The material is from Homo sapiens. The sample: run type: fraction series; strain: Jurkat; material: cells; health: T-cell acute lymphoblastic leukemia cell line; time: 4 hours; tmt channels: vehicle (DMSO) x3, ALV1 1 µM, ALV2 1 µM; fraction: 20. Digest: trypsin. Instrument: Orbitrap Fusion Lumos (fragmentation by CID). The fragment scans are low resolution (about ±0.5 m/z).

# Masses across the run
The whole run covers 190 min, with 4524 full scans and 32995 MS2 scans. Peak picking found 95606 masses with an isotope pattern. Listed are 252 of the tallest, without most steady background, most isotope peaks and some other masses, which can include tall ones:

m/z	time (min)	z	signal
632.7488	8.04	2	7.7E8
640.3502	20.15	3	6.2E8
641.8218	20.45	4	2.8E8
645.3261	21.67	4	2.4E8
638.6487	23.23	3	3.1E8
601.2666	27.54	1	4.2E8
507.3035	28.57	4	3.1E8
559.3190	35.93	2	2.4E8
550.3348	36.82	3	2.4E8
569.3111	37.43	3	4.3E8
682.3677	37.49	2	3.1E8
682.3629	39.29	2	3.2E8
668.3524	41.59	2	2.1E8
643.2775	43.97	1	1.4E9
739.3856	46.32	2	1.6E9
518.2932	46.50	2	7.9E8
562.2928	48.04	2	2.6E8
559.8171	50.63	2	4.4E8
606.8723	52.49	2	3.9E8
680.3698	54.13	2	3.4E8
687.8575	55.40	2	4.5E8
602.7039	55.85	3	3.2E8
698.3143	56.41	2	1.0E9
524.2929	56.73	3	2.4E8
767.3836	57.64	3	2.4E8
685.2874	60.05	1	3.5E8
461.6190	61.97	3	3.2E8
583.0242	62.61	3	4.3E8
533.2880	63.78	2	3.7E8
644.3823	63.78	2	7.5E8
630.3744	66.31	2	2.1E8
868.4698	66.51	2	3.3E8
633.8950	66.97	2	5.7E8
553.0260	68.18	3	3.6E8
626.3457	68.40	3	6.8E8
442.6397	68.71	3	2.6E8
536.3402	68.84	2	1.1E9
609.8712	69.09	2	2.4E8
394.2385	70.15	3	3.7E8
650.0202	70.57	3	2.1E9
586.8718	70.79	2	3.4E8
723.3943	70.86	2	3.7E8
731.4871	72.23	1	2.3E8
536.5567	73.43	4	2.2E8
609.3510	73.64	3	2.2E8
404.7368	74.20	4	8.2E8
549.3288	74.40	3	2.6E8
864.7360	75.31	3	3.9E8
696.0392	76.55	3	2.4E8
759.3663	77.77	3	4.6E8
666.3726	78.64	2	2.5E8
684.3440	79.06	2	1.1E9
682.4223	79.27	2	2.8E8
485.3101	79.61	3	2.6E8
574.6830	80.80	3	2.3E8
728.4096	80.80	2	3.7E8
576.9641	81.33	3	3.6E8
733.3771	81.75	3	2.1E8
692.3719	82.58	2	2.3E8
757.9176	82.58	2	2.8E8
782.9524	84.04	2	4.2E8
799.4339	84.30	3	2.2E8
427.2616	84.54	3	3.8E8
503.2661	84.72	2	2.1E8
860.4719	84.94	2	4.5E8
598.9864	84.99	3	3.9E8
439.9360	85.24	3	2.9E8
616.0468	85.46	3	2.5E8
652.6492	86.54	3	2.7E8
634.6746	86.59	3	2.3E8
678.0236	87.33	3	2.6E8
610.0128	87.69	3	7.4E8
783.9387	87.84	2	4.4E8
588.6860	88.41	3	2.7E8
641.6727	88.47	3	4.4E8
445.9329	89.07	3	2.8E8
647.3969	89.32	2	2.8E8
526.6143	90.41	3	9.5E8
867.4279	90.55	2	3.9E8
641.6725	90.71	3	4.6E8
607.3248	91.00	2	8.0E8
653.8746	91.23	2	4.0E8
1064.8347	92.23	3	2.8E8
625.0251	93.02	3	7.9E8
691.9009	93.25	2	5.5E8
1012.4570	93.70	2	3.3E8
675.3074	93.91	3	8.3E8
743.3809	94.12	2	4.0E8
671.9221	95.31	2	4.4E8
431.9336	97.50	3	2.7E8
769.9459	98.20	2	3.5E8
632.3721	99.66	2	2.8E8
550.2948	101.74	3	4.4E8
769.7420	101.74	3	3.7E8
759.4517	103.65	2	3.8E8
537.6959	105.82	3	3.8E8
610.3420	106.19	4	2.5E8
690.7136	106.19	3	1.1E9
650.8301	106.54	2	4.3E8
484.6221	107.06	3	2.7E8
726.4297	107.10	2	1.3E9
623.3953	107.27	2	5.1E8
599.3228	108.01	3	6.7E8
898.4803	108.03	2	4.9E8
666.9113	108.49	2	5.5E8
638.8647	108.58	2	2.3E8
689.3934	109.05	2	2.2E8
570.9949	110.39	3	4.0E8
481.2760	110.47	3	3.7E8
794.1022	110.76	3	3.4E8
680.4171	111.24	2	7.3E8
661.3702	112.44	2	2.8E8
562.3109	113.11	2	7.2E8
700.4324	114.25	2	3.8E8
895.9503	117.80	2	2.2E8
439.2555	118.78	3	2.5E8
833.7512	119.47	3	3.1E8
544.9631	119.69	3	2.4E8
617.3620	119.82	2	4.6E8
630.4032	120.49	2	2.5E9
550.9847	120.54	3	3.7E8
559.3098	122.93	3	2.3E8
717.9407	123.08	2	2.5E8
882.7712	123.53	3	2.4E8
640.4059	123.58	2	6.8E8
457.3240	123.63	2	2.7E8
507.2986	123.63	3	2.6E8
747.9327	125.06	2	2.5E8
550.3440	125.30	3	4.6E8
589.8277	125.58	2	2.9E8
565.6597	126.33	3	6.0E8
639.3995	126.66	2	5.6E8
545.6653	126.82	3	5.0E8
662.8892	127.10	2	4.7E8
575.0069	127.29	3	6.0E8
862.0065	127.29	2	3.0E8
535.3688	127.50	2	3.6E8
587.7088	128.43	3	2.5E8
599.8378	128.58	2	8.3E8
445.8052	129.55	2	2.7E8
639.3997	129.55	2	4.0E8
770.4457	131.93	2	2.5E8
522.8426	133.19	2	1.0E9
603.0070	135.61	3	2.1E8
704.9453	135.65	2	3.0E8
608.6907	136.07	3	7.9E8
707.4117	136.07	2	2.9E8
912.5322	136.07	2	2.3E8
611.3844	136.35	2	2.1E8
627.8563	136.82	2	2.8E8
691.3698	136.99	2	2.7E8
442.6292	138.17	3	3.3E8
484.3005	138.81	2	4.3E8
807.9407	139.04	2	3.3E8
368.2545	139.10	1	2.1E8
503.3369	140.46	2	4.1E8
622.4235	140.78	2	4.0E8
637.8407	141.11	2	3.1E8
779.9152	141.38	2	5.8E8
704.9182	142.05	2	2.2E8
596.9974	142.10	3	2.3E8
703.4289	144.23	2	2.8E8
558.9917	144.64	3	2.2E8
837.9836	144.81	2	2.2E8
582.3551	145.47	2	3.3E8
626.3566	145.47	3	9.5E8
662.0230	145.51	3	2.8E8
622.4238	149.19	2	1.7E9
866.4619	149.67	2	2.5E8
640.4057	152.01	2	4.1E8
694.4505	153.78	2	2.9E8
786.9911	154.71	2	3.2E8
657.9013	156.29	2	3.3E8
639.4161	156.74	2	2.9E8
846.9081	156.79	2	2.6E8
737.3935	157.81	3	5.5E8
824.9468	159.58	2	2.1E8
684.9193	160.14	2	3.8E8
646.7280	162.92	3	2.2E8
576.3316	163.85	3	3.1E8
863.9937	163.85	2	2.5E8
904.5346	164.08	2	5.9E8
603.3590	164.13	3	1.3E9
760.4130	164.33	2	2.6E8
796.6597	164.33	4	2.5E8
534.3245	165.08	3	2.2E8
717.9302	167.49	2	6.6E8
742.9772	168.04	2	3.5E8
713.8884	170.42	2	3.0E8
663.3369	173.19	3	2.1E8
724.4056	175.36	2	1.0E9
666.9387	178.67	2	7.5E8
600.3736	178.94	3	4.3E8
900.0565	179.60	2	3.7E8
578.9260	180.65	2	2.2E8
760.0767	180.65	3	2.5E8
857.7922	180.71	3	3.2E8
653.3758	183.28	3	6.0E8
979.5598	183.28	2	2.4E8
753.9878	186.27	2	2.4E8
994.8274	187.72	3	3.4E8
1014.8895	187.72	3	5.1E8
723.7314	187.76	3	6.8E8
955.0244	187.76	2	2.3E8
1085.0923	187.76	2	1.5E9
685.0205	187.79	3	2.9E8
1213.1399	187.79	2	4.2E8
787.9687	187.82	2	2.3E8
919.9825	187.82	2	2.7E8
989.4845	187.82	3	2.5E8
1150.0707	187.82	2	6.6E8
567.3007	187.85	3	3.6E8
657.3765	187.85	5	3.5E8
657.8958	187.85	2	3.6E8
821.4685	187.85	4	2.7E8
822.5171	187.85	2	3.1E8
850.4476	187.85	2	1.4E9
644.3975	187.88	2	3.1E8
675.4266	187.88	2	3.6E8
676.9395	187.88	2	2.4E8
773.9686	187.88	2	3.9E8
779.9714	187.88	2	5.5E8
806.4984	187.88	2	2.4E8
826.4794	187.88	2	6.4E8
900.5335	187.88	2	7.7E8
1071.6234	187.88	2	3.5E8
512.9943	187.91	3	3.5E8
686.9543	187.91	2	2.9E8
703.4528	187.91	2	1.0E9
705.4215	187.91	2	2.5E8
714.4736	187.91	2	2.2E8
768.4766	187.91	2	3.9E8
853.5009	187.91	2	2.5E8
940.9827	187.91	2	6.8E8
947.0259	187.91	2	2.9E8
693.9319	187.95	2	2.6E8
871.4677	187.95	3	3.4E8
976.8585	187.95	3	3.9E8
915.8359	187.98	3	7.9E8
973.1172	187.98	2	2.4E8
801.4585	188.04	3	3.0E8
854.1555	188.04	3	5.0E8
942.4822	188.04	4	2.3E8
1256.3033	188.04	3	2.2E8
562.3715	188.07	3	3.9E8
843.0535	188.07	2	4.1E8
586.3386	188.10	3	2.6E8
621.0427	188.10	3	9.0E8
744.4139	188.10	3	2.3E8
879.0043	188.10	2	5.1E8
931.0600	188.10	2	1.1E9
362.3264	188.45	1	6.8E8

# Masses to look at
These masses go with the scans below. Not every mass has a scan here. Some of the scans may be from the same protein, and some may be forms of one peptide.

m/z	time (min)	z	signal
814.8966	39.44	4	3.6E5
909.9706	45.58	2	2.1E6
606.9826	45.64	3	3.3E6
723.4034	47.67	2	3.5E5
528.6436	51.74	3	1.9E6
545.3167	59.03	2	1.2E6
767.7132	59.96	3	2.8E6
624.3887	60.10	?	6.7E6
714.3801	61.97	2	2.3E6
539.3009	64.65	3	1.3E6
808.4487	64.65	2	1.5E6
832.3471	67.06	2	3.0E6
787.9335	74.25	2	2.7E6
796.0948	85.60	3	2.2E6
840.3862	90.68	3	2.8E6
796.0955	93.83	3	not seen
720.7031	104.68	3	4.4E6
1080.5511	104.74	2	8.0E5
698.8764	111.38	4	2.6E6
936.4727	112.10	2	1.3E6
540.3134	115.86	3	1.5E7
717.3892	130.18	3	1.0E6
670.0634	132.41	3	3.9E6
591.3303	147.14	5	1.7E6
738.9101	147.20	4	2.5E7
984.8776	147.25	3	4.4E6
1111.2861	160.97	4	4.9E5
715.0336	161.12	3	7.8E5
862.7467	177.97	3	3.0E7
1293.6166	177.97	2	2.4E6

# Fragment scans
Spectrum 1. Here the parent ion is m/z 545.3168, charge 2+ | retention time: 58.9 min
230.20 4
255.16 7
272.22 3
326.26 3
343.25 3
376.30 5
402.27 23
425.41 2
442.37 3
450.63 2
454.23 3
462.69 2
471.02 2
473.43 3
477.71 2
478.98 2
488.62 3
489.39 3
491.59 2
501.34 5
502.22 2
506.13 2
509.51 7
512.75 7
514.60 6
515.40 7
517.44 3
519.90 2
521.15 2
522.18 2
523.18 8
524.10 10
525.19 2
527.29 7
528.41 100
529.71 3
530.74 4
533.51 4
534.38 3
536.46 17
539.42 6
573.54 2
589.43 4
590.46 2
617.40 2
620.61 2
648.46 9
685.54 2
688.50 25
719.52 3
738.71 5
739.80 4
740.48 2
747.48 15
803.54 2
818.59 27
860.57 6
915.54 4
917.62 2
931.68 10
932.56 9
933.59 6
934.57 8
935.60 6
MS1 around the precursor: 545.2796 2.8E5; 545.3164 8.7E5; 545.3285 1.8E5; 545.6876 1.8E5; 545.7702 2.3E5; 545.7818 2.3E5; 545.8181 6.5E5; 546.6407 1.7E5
What each peak is:
  272.22 y2
  343.25 y3
  442.37 y4
  589.43 y5
  688.50 y6
  402.27 b2
  501.34 b3
  648.46 b4
  747.48 b5
  818.59 b6
  915.54 b7
  255.16 y2-NH3
  326.26 y3-NH3
  473.43 a3
  719.52 a5
  536.46 precursor-H2O(2+)
  502.22 b3 iso1
  590.46 y5 iso1
Candidates:
#1 (tmt)-GDVFVAPR, 99%
Source protein: Mitochondrial tRNA-specific 2-thiouridylase 1 (TRMU, O75648)

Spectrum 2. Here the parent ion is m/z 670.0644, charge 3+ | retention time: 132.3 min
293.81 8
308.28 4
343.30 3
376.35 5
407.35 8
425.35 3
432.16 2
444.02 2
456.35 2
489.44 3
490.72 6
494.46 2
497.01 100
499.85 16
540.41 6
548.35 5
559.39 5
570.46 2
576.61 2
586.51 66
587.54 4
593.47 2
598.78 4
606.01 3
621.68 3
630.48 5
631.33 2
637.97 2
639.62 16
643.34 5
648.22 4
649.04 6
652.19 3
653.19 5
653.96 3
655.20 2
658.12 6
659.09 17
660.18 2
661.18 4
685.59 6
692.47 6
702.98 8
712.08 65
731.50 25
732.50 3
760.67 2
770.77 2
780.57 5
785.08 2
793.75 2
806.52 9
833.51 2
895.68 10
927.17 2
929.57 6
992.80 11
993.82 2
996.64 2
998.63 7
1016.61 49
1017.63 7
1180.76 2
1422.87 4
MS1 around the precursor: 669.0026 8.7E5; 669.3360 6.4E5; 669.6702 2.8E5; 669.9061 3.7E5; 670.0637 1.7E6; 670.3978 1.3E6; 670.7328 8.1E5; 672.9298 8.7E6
What each peak is:
  376.35 y1
  489.44 y2
  586.51 y3
  293.81 y3(2+)
  685.59 y4
  343.30 y4(2+)
  895.68 y6
  992.80 y7
  497.01 y7(2+)
  540.41 y8(2+)
  1180.76 y9
  639.62 y10(2+)
  731.50 b5
  929.57 b7
  1016.61 b8
  606.01 b10(2+)
  1422.87 b12
  712.08 b12(2+)
  760.67 b13(2+)
  780.57 y5-H2O
  630.48 y10-H2O(2+)
  998.63 b8-H2O
  499.85 b8-H2O(2+)
  548.35 b9-H2O(2+)
  702.98 b12-H2O(2+)
  587.54 y3 iso1
  732.50 b5 iso1
  993.82 y7 iso1
  1017.63 b8 iso1
Candidates:
#1 (tmt)-ETEAAPTSPPIVPLK(tmt), 99%
Source protein: KAT8 regulatory NSL complex subunit 1 (KANSL1, Q7Z3B3)

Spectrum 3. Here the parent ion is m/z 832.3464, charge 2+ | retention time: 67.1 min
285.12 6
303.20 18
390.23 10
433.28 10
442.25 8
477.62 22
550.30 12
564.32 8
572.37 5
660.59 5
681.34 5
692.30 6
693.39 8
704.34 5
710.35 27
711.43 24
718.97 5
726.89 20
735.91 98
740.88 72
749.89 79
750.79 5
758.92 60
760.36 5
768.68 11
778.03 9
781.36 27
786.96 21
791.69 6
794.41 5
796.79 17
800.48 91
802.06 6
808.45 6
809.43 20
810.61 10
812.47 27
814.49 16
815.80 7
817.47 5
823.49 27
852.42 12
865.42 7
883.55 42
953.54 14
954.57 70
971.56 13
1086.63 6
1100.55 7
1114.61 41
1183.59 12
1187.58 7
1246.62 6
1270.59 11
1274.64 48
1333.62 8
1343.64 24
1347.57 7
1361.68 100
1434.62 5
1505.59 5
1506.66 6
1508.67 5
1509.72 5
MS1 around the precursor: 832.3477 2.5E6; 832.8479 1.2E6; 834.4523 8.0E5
What each peak is:
  303.20 y2
  390.23 y3
  550.30 y4
  710.35 y5
  781.36 y6
  852.42 y7
  953.54 y8
  477.62 y8(2+)
  1100.55 y9
  1187.58 y10
  1347.57 y11
  564.32 b3
  711.43 b4
  812.47 b5
  883.55 b6
  954.57 b7
  1114.61 b8
  1274.64 b9
  1361.68 b10
  749.89 b11(2+)
  692.30 y5-H2O
  693.39 b4-H2O
  794.41 b5-H2O
  865.42 b6-H2O
  1343.64 b10-H2O
  1086.63 a8
  1246.62 a9
  1333.62 a10
  823.49 precursor-H2O(2+)
Candidates:
#1 (tmt)-SC(cam)SFTAAC(cam)C(cam)SHF, 99%
Source protein: Ribonuclease inhibitor (RNH1, P13489)

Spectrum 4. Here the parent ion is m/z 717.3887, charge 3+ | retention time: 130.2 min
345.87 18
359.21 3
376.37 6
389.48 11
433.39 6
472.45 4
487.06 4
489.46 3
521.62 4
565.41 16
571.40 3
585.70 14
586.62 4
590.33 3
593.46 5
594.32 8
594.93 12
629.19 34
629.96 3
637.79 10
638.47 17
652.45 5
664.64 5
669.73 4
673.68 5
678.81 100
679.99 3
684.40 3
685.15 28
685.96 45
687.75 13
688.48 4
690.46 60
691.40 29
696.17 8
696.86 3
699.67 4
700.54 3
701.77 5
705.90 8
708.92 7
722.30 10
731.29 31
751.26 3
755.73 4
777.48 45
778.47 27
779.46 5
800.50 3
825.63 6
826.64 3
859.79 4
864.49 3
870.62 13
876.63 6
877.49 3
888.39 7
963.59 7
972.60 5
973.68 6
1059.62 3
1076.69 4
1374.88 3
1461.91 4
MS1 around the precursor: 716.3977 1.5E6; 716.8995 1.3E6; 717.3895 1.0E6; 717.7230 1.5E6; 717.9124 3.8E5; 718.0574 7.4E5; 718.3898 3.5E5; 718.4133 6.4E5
What each peak is:
  376.37 y1
  433.39 y2
  690.46 y4
  345.87 y4(2+)
  777.48 y5
  389.48 y5(2+)
  876.63 y6
  963.59 y7
  825.63 b5
  972.60 b6
  1059.62 b7
  637.79 b9(2+)
  687.75 b10(2+)
  731.29 b11(2+)
  629.19 b9-H2O(2+)
  678.81 b10-H2O(2+) or b10-NH3(2+)
  722.30 b11-H2O(2+) or b11-NH3(2+)
  691.40 y4 iso1
  778.47 y5 iso1
  826.64 b5 iso1
  877.49 y6 iso1
Candidates:
#1 (tmt)-LHMTIFSQSVSPC(cam)GK(tmt), 99%
Source protein: THO complex subunit 6 (THOC6, Q86W42)

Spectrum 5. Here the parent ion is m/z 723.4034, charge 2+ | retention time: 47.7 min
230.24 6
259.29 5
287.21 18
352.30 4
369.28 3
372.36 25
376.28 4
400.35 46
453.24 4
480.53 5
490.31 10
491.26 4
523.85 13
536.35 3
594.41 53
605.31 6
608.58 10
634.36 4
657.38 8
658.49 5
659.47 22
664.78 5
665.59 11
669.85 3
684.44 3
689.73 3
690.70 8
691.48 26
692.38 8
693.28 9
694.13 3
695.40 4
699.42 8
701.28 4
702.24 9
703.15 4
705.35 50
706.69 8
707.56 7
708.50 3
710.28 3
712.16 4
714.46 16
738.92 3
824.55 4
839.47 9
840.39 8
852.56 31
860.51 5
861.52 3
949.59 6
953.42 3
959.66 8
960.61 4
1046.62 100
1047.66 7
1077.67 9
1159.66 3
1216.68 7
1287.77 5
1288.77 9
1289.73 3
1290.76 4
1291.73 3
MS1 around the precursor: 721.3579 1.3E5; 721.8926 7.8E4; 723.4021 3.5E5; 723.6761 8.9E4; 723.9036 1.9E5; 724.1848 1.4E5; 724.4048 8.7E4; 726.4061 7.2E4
What each peak is:
  369.28 y3
  594.41 y6
  1046.62 y10
  523.85 y10(2+)
  1159.66 y11
  287.21 b1
  400.35 b2
  1077.67 b9
  352.30 y3-NH3
  259.29 a1
  372.36 a2
  824.55 a6
  705.35 b5-H2O or y7-H2O
  852.56 y8 or b6
  714.46 precursor-H2O(2+)
  1047.66 y10 iso1
Candidates:
#1 (tmt)-GIPPEEPGAPPR, 98%
Source protein: Protein PRRC2A (PRRC2A, P48634)

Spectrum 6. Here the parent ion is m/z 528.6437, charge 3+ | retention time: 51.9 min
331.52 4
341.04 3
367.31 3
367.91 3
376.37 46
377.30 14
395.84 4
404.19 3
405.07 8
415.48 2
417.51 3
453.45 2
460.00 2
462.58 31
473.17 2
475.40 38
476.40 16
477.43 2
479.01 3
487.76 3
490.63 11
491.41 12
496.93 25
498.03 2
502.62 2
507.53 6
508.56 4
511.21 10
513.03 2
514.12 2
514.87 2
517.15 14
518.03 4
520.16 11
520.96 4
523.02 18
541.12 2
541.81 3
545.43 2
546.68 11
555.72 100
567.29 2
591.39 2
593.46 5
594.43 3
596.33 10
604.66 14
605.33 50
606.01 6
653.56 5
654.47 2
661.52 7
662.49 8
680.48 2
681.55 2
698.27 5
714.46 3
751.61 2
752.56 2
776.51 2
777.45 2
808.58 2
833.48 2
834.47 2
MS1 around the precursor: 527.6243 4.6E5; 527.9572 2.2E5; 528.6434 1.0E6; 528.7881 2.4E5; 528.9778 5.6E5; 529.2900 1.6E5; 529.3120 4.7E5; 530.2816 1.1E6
What each peak is:
  376.37 y1
  475.40 y2
  661.52 y4
  776.51 y5
  833.48 y6
  417.51 y6(2+)
  367.31 b1
  593.46 b3
  680.48 b4
  751.61 b5
  808.58 b6
  462.58 b7(2+)
  555.72 b9(2+)
  662.49 b4-H2O
  604.66 y3 or b10(2+)
  523.02 precursor-H2O(3+)
  377.30 y1 iso1
  476.40 y2 iso1
Candidates:
#1 (tmt)-HLLSAGDGEVK(tmt), 99%
Source protein: THO complex subunit 6 (THOC6, Q86W42)

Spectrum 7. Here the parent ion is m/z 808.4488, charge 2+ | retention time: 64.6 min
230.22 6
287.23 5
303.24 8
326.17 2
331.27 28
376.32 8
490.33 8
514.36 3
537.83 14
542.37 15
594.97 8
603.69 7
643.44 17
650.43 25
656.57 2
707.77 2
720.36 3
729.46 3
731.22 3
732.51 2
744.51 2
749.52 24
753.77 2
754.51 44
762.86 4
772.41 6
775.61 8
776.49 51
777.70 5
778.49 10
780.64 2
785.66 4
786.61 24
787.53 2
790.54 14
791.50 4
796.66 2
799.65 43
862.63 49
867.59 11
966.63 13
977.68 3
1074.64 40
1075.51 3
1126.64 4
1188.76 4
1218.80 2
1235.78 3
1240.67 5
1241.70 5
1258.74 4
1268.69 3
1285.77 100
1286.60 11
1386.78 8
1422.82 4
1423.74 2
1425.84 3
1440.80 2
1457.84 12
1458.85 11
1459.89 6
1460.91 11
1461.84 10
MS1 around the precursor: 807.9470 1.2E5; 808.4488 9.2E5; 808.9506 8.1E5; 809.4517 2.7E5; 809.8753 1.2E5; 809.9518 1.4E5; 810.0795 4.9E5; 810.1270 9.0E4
What each peak is:
  376.32 y1
  490.33 y2
  650.43 y3
  749.52 y4
  862.63 y5
  977.68 y6
  1074.64 y7
  537.83 y7(2+)
  1188.76 y8
  594.97 y8(2+)
  1285.77 y9
  643.44 y9(2+)
  331.27 b1
  542.37 b3
  754.51 b5
  867.59 b6
  966.63 b7
  1126.64 b8
  1240.67 b9
  732.51 y4-NH3
  1268.69 y9-NH3
  303.24 a1
  514.36 a3
  799.65 precursor-H2O(2+)
  1075.51 y7 iso1
  1241.70 b9 iso1
  1286.60 y9 iso1
Candidates:
#1 (tmt)-TPNPDIVC(cam)NK(tmt), 99%
Source protein: Mitochondrial tRNA-specific 2-thiouridylase 1 (TRMU, O75648)

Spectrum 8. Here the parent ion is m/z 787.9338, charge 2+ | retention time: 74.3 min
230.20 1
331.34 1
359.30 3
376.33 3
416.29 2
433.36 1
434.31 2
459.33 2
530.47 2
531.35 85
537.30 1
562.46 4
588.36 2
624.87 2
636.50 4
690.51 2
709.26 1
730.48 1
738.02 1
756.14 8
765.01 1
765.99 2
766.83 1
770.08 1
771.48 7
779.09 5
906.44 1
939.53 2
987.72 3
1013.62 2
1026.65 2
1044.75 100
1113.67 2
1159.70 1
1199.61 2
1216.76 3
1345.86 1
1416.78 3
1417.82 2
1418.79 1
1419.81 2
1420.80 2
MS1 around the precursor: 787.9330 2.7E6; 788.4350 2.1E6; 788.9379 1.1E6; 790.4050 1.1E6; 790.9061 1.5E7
What each peak is:
  376.33 y1
  562.46 y2
  1044.75 y8
  1216.76 y10
  416.29 b2
  531.35 b3
  1013.62 b9
  331.34 a1
  779.09 precursor-H2O(2+)
Candidates:
#1 (tmt)-EGDTGGPAVWK(tmt), 50%
Source protein: Interferon regulatory factor 9 (IRF9, Q00978), if the peptide is right

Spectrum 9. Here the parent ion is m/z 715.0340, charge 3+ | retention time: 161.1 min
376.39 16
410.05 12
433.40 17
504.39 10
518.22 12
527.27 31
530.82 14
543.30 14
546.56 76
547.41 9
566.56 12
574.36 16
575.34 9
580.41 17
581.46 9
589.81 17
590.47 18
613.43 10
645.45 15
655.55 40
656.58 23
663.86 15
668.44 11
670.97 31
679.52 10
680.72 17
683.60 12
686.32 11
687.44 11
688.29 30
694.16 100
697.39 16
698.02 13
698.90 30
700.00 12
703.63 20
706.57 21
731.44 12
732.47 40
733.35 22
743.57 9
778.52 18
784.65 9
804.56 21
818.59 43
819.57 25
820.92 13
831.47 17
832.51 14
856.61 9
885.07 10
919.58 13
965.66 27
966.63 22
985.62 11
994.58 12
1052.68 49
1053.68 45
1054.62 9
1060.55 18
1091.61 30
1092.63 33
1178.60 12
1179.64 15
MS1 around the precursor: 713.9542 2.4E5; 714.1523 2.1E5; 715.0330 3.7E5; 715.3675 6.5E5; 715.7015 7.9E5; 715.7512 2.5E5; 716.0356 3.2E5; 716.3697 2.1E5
What each peak is:
  574.36 y4
  645.45 y5
  732.47 y6
  831.47 y7
  994.58 y8
  1091.61 y9
  546.56 y9(2+)
  1178.60 y10
  589.81 y10(2+)
  655.55 b4
  818.59 b5
  965.66 b6
  1052.68 b7
  706.57 b10(2+)
  566.56 b8-H2O(2+)
  733.35 y6 iso1
  819.57 b5 iso1
Candidates:
#1 (tmt)-ALIQYFSPYVSADM(ox)HR, 99%
Source protein: COP9 signalosome complex subunit 1 (GPS1, Q13098)

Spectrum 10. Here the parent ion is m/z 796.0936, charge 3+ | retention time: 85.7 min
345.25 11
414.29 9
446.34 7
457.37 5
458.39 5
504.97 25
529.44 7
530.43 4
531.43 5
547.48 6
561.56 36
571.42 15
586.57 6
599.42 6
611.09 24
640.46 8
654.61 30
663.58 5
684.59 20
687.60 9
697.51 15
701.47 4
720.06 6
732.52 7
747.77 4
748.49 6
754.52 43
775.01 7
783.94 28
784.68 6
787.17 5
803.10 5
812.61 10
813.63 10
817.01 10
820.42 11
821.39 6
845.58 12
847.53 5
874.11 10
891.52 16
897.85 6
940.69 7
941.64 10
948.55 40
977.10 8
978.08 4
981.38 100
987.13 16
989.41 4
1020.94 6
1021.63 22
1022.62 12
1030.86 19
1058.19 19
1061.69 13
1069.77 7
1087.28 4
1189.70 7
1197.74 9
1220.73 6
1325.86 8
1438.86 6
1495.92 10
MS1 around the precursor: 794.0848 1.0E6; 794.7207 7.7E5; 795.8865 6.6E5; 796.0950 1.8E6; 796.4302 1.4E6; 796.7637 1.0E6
What each peak is:
  414.29 y4
  640.46 y6
  697.51 y7
  754.52 y8
  891.52 y9
  446.34 y9(2+)
  948.55 y10
  1061.69 y11
  531.43 y11(2+)
  1189.70 y12
  1021.63 y19(2+)
  345.25 b1
  571.42 b3
  684.59 b4
  813.63 b5
  941.64 b6
  1069.77 b7
  1197.74 b8
  1325.86 b9
  1438.86 b10
  720.06 b10(2+)
  1495.92 b11
  748.49 b11(2+)
  817.01 b12(2+)
  845.58 b13(2+)
  874.11 b14(2+)
  987.13 b16(2+)
  1058.19 b18(2+)
  586.57 y12-H2O(2+)
Candidates:
#1 (tmt)-DILLQ(deam)QQQQLGHGGPEAAPR, 50%
#2 (tmt)-DILLQQ(deam)QQQLGHGGPEAAPR, 20%
#3 (tmt)-DILLQQQ(deam)QQLGHGGPEAAPR, 20%
#4 (tmt)-DILLQQQQ(deam)QLGHGGPEAAPR, 5%
Source protein: Interferon regulatory factor 2-binding protein 2 (IRF2BP2, Q7Z5L9)

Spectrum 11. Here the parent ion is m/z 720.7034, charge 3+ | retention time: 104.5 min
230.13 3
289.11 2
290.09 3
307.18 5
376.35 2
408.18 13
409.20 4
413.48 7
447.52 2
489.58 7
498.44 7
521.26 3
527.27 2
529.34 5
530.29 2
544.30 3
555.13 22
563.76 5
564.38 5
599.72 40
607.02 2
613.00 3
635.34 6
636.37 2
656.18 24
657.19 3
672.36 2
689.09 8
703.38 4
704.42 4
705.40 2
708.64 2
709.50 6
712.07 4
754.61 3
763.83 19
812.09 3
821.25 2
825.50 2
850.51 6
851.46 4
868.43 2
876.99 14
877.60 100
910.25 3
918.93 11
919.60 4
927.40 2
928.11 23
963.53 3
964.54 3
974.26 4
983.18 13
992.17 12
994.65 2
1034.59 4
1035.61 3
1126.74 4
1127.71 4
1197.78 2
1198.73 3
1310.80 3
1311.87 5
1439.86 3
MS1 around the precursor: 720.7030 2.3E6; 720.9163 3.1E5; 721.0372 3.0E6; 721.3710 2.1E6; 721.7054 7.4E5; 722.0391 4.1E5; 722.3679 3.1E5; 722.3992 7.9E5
What each peak is:
  307.18 y2
  408.18 y3
  521.26 y4
  635.34 y5
  850.51 y7
  963.53 y8
  1034.59 y9
  529.34 b4
  825.50 b7
  1126.74 b10
  1197.78 b11
  599.72 b11(2+)
  1310.80 b12
  656.18 b12(2+)
  763.83 b14(2+)
  876.99 b16(2+)
  289.11 y2-H2O
  290.09 y2-NH3
  555.13 b10-H2O(2+)
  918.93 b17-H2O(2+) or b17-NH3(2+)
  409.20 y3 iso1
  636.37 y5 iso1
Candidates:
#1 (tmt)-GAGNPQASTLALQSNITQC(cam), 90%
Source protein: Treacle protein (TCOF1, Q13428)

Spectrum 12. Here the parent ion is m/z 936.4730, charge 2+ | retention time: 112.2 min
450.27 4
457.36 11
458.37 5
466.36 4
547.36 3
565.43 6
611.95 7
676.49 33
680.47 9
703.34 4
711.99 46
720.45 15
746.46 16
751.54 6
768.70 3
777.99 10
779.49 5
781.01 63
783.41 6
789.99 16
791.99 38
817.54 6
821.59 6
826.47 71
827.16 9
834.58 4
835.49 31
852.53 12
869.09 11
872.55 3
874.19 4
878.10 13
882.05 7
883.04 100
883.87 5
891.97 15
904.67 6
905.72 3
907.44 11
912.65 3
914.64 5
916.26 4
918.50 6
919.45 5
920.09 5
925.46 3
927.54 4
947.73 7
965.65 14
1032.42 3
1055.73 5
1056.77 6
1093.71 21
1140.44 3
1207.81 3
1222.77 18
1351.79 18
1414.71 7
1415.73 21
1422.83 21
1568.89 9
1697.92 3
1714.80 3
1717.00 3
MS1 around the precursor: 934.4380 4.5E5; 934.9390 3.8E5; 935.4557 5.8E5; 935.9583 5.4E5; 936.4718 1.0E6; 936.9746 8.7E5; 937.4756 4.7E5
What each peak is:
  450.27 y4
  779.49 y7
  907.44 y8
  466.36 b2
  565.43 b3
  680.47 b4
  751.54 b5
  852.53 b6
  965.65 b7
  1093.71 b8
  1222.77 b9
  611.95 b9(2+)
  1351.79 b10
  676.49 b10(2+)
  1422.83 b11
  711.99 b11(2+)
  791.99 b12(2+)
  835.49 b13(2+)
  891.97 b14(2+)
  834.58 b6-H2O
  947.73 b7-H2O
  826.47 b13-H2O(2+)
  883.04 b14-H2O(2+)
  927.54 precursor-H2O(2+)
Candidates:
#1 (tmt)-HVVDATLQEEAC(cam)SLA, 99%
Source protein: Exosome complex component RRP42 (EXOSC7, Q15024)

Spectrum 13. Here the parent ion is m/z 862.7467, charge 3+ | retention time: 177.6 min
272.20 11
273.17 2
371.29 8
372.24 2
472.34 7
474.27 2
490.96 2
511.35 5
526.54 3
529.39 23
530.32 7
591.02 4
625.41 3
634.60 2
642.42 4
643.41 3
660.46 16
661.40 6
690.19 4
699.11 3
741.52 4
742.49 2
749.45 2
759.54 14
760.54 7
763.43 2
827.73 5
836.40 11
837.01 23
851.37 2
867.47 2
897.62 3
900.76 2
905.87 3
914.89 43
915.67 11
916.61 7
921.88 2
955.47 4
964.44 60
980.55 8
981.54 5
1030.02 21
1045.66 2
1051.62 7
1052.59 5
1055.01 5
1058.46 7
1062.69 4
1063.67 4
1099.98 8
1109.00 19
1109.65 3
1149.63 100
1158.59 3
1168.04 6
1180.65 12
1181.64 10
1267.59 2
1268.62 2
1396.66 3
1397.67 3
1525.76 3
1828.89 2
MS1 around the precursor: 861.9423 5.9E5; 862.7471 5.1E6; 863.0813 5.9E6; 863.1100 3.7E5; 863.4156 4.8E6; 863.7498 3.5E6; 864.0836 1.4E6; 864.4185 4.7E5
What each peak is:
  272.20 y2
  371.29 y3
  472.34 y4
  529.39 y5
  660.46 y6
  759.54 y7
  1062.69 y10
  474.27 b2
  867.47 b5
  980.55 b6
  1051.62 b7
  1180.65 b8
  1267.59 b9
  1396.66 b10
  699.11 b10(2+)
  836.40 b12(2+)
  914.89 b14(2+)
  964.44 b15(2+)
  1109.00 b18(2+)
  511.35 y5-H2O
  642.42 y6-H2O
  741.52 y7-H2O
  897.62 y9-H2O
  372.24 y3 iso1
  530.32 y5 iso1
  661.40 y6 iso1
  760.54 y7 iso1
  981.54 b6 iso1
  1052.59 b7 iso1
  1063.67 y10 iso1
  1181.64 b8 iso1
  1397.67 b10 iso1
Candidates:
#1 (tmt)-DEYDDLAESEQFGVVMGTVPR, 99%
Source protein: Protein diaphanous homolog 1 (DIAPH1, O60610)

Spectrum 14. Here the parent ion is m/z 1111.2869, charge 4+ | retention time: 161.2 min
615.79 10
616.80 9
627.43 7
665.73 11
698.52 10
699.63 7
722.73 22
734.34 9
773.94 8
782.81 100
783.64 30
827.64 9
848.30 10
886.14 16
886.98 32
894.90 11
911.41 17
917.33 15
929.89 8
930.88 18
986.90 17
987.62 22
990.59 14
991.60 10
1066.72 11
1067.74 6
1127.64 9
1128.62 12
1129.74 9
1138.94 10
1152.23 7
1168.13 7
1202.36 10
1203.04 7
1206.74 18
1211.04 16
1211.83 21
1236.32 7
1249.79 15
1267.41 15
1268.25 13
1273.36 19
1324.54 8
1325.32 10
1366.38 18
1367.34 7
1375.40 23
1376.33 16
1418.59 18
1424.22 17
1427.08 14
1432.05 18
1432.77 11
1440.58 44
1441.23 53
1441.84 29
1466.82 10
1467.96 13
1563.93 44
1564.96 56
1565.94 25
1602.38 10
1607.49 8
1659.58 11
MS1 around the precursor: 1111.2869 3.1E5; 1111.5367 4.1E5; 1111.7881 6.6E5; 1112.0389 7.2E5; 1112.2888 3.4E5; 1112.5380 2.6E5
What each peak is:
  698.52 y6
  827.64 y7
  990.59 y8
  1466.82 y12
  1563.93 y13
  782.81 y13(2+)
  1236.32 y22(2+)
  615.79 b9(2+)
  929.89 b15(2+)
  1066.72 b17(2+)
  1138.94 b19(2+)
  1211.04 b21(2+)
  1267.41 b22(2+)
  1324.54 b23(2+)
  1440.58 b25(2+)
  1127.64 y9 or y20(2+)
  991.60 y8 iso1
Candidates:
#1 (tmt)-NSTIRPGC(cam)DVNPSC(cam)ALC(cam)GSGSINTMPPEIHYEAPLLER, 99%
Source protein: KAT8 regulatory NSL complex subunit 1 (KANSL1, Q7Z3B3)

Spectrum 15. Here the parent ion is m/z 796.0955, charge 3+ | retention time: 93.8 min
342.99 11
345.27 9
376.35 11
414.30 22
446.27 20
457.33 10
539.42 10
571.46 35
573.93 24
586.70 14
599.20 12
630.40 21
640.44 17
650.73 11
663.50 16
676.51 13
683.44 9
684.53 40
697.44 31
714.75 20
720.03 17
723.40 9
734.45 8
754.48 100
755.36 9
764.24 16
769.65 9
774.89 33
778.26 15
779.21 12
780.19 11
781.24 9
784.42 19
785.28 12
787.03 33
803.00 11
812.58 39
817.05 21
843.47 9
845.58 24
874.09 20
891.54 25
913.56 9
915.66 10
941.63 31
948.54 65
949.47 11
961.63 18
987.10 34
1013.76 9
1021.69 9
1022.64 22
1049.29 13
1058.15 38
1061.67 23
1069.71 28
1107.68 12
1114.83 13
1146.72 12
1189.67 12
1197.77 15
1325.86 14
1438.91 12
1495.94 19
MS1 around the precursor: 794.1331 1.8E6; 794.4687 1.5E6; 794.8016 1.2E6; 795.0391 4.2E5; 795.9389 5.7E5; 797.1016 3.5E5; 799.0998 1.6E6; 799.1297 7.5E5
What each peak is:
  414.30 y4
  640.44 y6
  697.44 y7
  754.48 y8
  891.54 y9
  446.27 y9(2+)
  948.54 y10
  1061.67 y11
  1189.67 y12
  723.40 y14(2+)
  1021.69 y19(2+)
  345.27 b1
  571.46 b3
  684.53 b4
  812.58 b5
  941.63 b6
  1069.71 b7
  1197.77 b8
  1325.86 b9
  1438.91 b10
  720.03 b10(2+)
  1495.94 b11
  817.05 b12(2+)
  845.58 b13(2+)
  874.09 b14(2+)
  987.10 b16(2+)
  1022.64 b17(2+)
  1058.15 b18(2+)
  1013.76 b17-H2O(2+)
  1049.29 b18-H2O(2+)
  913.56 b15-H2O(2+) or a6
  755.36 y8 iso1
  949.47 y10 iso1
Candidates:
#1 (tmt)-DILLQQ(deam)QQQLGHGGPEAAPR, 90%
#2 (tmt)-DILLQ(deam)QQQQLGHGGPEAAPR, 5%
Source protein: Interferon regulatory factor 2-binding protein 2 (IRF2BP2, Q7Z5L9)

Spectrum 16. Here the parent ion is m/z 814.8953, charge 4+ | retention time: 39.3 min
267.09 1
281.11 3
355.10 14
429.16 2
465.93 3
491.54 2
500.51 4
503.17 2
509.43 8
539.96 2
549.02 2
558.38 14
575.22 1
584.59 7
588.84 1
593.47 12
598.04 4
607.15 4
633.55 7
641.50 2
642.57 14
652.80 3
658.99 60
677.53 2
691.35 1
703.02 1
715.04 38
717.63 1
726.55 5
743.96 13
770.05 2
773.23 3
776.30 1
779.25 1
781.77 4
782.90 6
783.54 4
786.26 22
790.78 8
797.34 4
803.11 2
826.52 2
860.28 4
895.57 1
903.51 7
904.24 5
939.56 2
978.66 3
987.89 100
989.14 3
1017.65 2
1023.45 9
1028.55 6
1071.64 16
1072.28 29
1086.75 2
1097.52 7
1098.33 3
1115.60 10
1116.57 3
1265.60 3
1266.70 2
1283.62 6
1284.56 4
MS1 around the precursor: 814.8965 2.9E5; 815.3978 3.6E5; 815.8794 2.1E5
What each peak is:
  783.54 y6
  773.23 y14(2+)
  860.28 y16(2+)
  903.51 y17(2+)
  987.89 y19(2+)
  658.99 y19(3+)
  1023.45 y20(2+)
  1071.64 y21(2+)
  715.04 y21(3+)
  743.96 y22(3+)
  1028.55 b7
  1115.60 b8
  1283.62 b10
  642.57 b10(2+)
  978.66 y19-H2O(2+)
  641.50 b4-H3PO4
  1017.65 b8-H3PO4
  1097.52 b8-H2O
  1265.60 b10-H2O
  593.47 b10-H3PO4(2+)
  509.43 y4-H2O or b8-H3PO4(2+)
  790.78 precursor-H3PO4(4+)
  1098.33 b8-H2O iso1
  1116.57 b8 iso1
  1284.56 b10 iso1
Candidates:
#1 (tmt)-QLS(ph)TSSDSPAPASSSSQVTASTSQQPVRR, 35%
#2 (tmt)-QLSTS(ph)SDSPAPASSSSQVTASTSQQPVRR, 20%
#3 (tmt)-QLST(ph)SSDSPAPASSSSQVTASTSQQPVRR, 20%
#4 (tmt)-QLSTSS(ph)DSPAPASSSSQVTASTSQQPVRR, 10%
Source protein: KAT8 regulatory NSL complex subunit 1 (KANSL1, Q7Z3B3)

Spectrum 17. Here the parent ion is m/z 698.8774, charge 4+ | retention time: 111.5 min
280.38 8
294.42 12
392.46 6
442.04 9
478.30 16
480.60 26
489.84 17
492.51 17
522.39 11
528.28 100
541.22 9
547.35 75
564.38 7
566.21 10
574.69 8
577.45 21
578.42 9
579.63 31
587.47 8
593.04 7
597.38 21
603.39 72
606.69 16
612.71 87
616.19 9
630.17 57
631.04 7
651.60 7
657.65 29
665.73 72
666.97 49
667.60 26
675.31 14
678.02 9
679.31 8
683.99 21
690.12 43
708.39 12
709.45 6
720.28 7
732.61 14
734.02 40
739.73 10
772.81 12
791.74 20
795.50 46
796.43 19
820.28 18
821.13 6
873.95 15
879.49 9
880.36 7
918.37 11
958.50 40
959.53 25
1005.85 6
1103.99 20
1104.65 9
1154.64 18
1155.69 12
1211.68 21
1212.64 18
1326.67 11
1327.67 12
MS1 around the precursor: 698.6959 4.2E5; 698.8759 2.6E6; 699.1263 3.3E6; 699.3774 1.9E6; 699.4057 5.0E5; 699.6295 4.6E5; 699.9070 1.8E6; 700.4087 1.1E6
What each peak is:
  478.30 y4
  577.45 y5
  708.39 y6
  795.50 y7
  958.50 y8
  1154.64 y10
  1211.68 y11
  1326.67 y12
  732.61 y13(2+)
  1005.85 y18(2+)
  1103.99 y20(2+)
  587.47 b1
  294.42 b1(2+)
  392.46 b3(2+)
  442.04 b4(2+)
  492.51 b5(2+)
  566.21 b6(2+)
  630.17 b7(2+)
  665.73 b8(2+)
  734.02 b9(2+)
  791.74 b10(2+)
  528.28 b10(3+)
  820.28 b11(2+)
  547.35 b11(3+)
  579.63 b12(3+)
  918.37 b13(2+)
  612.71 b13(3+)
  739.73 b16(3+)
  772.81 b17(3+)
  597.38 y11-H2O(2+)
  667.60 b2-NH3
  606.69 y11(2+) or b13-H2O(3+)
  578.42 y5 iso1
  709.45 y6 iso1
  796.43 y7 iso1
  959.53 y8 iso1
  1155.69 y10 iso1
  1212.64 y11 iso1
Candidates:
#1 (tmt)-K(tmt)PVVTFQAHDGPVYSMVSTDR, 99%
Source protein: THO complex subunit 6 (THOC6, Q86W42)

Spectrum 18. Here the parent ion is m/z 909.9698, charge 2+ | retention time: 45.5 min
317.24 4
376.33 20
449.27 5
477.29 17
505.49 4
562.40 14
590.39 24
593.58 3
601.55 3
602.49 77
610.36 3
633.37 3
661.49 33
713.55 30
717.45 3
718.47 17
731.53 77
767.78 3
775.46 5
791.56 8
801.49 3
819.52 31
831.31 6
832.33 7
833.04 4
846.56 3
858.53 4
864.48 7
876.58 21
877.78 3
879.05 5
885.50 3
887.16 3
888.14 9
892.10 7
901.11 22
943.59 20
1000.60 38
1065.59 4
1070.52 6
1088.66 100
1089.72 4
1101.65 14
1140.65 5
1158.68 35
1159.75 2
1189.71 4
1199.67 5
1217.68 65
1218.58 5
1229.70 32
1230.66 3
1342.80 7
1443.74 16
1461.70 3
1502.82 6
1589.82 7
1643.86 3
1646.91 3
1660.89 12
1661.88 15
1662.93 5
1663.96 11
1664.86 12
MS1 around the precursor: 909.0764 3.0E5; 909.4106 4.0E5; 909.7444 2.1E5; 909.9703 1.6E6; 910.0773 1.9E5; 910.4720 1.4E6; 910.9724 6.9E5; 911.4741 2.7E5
What each peak is:
  376.33 y1
  505.49 y2
  602.49 y3
  731.53 y4
  846.56 y5
  943.59 y6
  1000.60 y7
  1101.65 y8
  1158.68 y9
  1229.70 y10
  1342.80 y11
  1502.82 y12
  317.24 b1
  477.29 b2
  590.39 b3
  661.49 b4
  718.47 b5
  819.52 b6
  876.58 b7
  1088.66 b9
  1217.68 b10
  1443.74 b12
  1140.65 y9-H2O
  801.49 b6-H2O
  858.53 b7-H2O
  1070.52 b9-H2O
  1199.67 b10-H2O
  449.27 a2
  562.40 a3
  633.37 a4
  791.56 a6
  1189.71 a10
  901.11 precursor-H2O(2+)
  1089.72 b9 iso1
  1159.75 y9 iso1
  1218.58 b10 iso1
  1230.66 y10 iso1
Candidates:
#1 (tmt)-SC(cam)IAGTGPDEPEK(tmt), 99%
Source protein: SWI/SNF complex subunit SMARCC1 (SMARCC1, Q92922)

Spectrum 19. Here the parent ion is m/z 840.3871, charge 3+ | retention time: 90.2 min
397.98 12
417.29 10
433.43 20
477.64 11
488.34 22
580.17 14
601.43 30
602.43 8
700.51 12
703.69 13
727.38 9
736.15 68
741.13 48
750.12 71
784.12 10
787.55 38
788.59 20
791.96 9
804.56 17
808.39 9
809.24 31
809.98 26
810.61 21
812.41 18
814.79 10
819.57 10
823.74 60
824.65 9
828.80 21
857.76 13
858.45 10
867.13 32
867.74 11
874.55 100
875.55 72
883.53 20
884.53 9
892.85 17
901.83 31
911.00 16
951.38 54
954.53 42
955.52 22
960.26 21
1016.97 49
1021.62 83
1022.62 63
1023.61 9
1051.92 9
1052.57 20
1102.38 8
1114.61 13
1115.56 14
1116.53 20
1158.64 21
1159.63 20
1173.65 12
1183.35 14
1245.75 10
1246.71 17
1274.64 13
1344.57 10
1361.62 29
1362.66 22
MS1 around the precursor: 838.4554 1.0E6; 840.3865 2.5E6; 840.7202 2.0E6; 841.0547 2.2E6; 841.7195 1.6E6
Relative to scan 3, this peptide measures about 855.46 Da heavier. Shared peaks include scan 3's b5, b6, b7, b8, b9, b10 and b11(2+). Moved by the same mass: scan 3's y2 to 1158.64 (y10 here), y3 to 1245.75 (y11 here).
What each peak is:
  417.29 y3
  488.34 y4
  601.43 y5
  700.51 y6
  787.55 y7
  874.55 y8
  1021.62 y9
  1158.64 y10
  580.17 y10(2+)
  1245.75 y11
  703.69 y12(2+)
  1102.38 y19(2+)
  812.41 b5
  883.53 b6
  954.53 b7
  1114.61 b8
  1274.64 b9
  1361.62 b10
  750.12 b11(2+)
  823.74 b12(2+)
  867.13 b13(2+)
  960.26 b15(2+)
  1051.92 b17(2+)
  602.43 y5 iso1
  788.59 y7 iso1
  875.55 y8 iso1
  884.53 b6 iso1
  955.52 b7 iso1
  1022.62 y9 iso1
  1362.66 b10 iso1
Candidates:
#1 (tmt)-SC(cam)SFTAAC(cam)C(cam)SHFSSVLAQNR, 99%
Source protein: Ribonuclease inhibitor (RNH1, P13489)

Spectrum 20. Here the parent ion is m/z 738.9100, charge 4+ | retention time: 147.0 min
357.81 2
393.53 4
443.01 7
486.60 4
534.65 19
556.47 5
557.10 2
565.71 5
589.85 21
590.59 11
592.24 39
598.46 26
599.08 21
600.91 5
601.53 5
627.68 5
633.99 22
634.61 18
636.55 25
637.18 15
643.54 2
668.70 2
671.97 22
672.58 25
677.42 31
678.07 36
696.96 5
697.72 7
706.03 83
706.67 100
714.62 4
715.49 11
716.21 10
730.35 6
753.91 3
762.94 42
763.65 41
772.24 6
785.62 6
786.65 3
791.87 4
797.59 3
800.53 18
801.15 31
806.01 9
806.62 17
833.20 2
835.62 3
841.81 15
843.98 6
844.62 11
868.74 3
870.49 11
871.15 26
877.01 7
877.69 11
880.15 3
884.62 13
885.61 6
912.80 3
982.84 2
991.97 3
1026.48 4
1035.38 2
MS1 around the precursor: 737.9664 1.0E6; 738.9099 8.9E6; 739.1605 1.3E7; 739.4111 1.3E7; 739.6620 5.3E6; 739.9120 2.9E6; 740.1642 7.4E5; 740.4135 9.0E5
What each peak is:
  534.65 y8(2+)
  598.46 y9(2+)
  633.99 y10(2+)
  677.42 y11(2+)
  706.03 y12(2+)
  806.01 y14(2+)
  841.81 y15(2+)
  877.01 y16(2+)
  643.54 b5
  714.62 b6
  785.62 b7
  884.62 b8
  671.97 b14(2+)
  715.49 b15(2+)
  800.53 b17(2+)
  843.98 b18(2+)
  706.67 b15-H2O(2+)
  870.49 b19-H2O(2+)
  636.55 b13(2+) or y18-H2O(3+)
  786.65 b7 iso1
  885.61 b8 iso1
Candidates:
#1 (tmt)-AAASLAAVSGTAAASLGSAQPTDLGAHK(tmt), 99%
Source protein: Interferon regulatory factor 2-binding protein 2 (IRF2BP2, Q7Z5L9)

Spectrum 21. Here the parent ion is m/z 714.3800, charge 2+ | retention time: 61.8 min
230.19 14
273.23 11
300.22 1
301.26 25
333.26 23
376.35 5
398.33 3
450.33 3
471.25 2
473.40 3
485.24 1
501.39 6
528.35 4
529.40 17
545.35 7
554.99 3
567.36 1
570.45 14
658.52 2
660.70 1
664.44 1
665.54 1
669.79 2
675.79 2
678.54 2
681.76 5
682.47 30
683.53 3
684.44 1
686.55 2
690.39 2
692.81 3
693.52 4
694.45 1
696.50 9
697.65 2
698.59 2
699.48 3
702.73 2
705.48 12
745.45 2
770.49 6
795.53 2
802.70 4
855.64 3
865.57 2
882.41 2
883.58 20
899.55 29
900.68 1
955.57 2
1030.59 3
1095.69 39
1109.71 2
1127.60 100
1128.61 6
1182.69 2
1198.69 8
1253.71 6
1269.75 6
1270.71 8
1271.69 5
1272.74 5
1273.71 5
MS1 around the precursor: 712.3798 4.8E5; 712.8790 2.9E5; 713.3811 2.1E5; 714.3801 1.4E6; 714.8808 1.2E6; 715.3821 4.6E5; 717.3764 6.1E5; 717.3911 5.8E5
What each peak is:
  333.26 y3
  545.35 y5
  658.52 y6
  899.55 y9
  450.33 y9(2+)
  1030.59 y10
  1127.60 y11
  301.26 b1
  398.33 b2
  529.40 b3
  770.49 b6
  883.58 b7
  1095.69 b9
  1182.69 b10
  1253.71 b11
  528.35 y5-NH3
  865.57 b7-H2O
  273.23 a1
  501.39 a3
  855.64 a7
  705.48 precursor-H2O(2+)
  900.68 y9 iso1
  1128.61 y11 iso1
Candidates:
#1 (tmt)-APMPGSLPDSAR, 99%
Source protein: KAT8 regulatory NSL complex subunit 1 (KANSL1, Q7Z3B3)

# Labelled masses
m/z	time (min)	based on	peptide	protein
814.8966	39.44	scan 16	(tmt)-QLS(ph)TSSDSPAPASSSSQVTASTSQQPVRR (site uncertain)	KANSL1
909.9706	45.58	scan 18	(tmt)-SC(cam)IAGTGPDEPEK(tmt)	SMARCC1
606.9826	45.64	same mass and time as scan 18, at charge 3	(tmt)-SC(cam)IAGTGPDEPEK(tmt)	SMARCC1
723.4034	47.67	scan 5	(tmt)-GIPPEEPGAPPR	PRRC2A
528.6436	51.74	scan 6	(tmt)-HLLSAGDGEVK(tmt)	THOC6
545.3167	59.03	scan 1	(tmt)-GDVFVAPR	TRMU
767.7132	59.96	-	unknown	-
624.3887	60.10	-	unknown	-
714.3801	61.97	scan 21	(tmt)-APMPGSLPDSAR	KANSL1
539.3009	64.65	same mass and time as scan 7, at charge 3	(tmt)-TPNPDIVC(cam)NK(tmt)	TRMU
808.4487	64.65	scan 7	(tmt)-TPNPDIVC(cam)NK(tmt)	TRMU
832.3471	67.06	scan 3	(tmt)-SC(cam)SFTAAC(cam)C(cam)SHF	RNH1
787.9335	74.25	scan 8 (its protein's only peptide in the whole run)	(tmt)-EGDTGGPAVWK(tmt) (uncertain)	IRF9, if the peptide is right (rests on one peptide)
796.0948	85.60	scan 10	(tmt)-DILLQ(deam)QQQQLGHGGPEAAPR (site uncertain)	IRF2BP2
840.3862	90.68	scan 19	(tmt)-SC(cam)SFTAAC(cam)C(cam)SHFSSVLAQNR	RNH1
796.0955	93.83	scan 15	(tmt)-DILLQQ(deam)QQQLGHGGPEAAPR (site uncertain)	IRF2BP2
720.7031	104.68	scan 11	(tmt)-GAGNPQASTLALQSNITQC(cam)	TCOF1
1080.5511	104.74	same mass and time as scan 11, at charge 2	(tmt)-GAGNPQASTLALQSNITQC(cam)	TCOF1
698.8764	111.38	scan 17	(tmt)-K(tmt)PVVTFQAHDGPVYSMVSTDR	THOC6
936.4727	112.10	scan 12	(tmt)-HVVDATLQEEAC(cam)SLA	EXOSC7
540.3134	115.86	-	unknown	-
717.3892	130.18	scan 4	(tmt)-LHMTIFSQSVSPC(cam)GK(tmt)	THOC6
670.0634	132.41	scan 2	(tmt)-ETEAAPTSPPIVPLK(tmt)	KANSL1
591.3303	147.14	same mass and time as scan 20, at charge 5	(tmt)-AAASLAAVSGTAAASLGSAQPTDLGAHK(tmt)	IRF2BP2
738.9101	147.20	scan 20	(tmt)-AAASLAAVSGTAAASLGSAQPTDLGAHK(tmt)	IRF2BP2
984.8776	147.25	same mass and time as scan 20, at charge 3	(tmt)-AAASLAAVSGTAAASLGSAQPTDLGAHK(tmt)	IRF2BP2
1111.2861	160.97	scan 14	(tmt)-NSTIRPGC(cam)DVNPSC(cam)ALC(cam)GSGSINTMPPEIHYEAPLLER	KANSL1
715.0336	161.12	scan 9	(tmt)-ALIQYFSPYVSADM(ox)HR	GPS1
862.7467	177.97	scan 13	(tmt)-DEYDDLAESEQFGVVMGTVPR	DIAPH1
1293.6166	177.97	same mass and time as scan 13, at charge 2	(tmt)-DEYDDLAESEQFGVVMGTVPR	DIAPH1

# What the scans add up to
- Scans 1 and 7: 2 peptides of Mitochondrial tRNA-specific 2-thiouridylase 1 (TRMU, O75648). These scans cover residues 94-103 and 287-294 of its 421 residues.
- Scans 2, 14, 16 and 21: 4 peptides of KAT8 regulatory NSL complex subunit 1 (KANSL1, Q7Z3B3). These scans cover residues 620-657, 709-720, 825-853 and 1075-1089 of its 1105 residues.
- Scans 3 and 19: 2 peptides of Ribonuclease inhibitor (RNH1, P13489). These scans cover residues 322-341 of its 461 residues.
- Scans 4, 6 and 17: 3 peptides of THO complex subunit 6 (THOC6, Q86W42). These scans cover residues 23-37 and 67-98 of its 341 residues.
- Scans 10, 15 and 20: 2 peptides of Interferon regulatory factor 2-binding protein 2 (IRF2BP2, Q7Z5L9). These scans cover residues 90-109 and 209-236 of its 587 residues.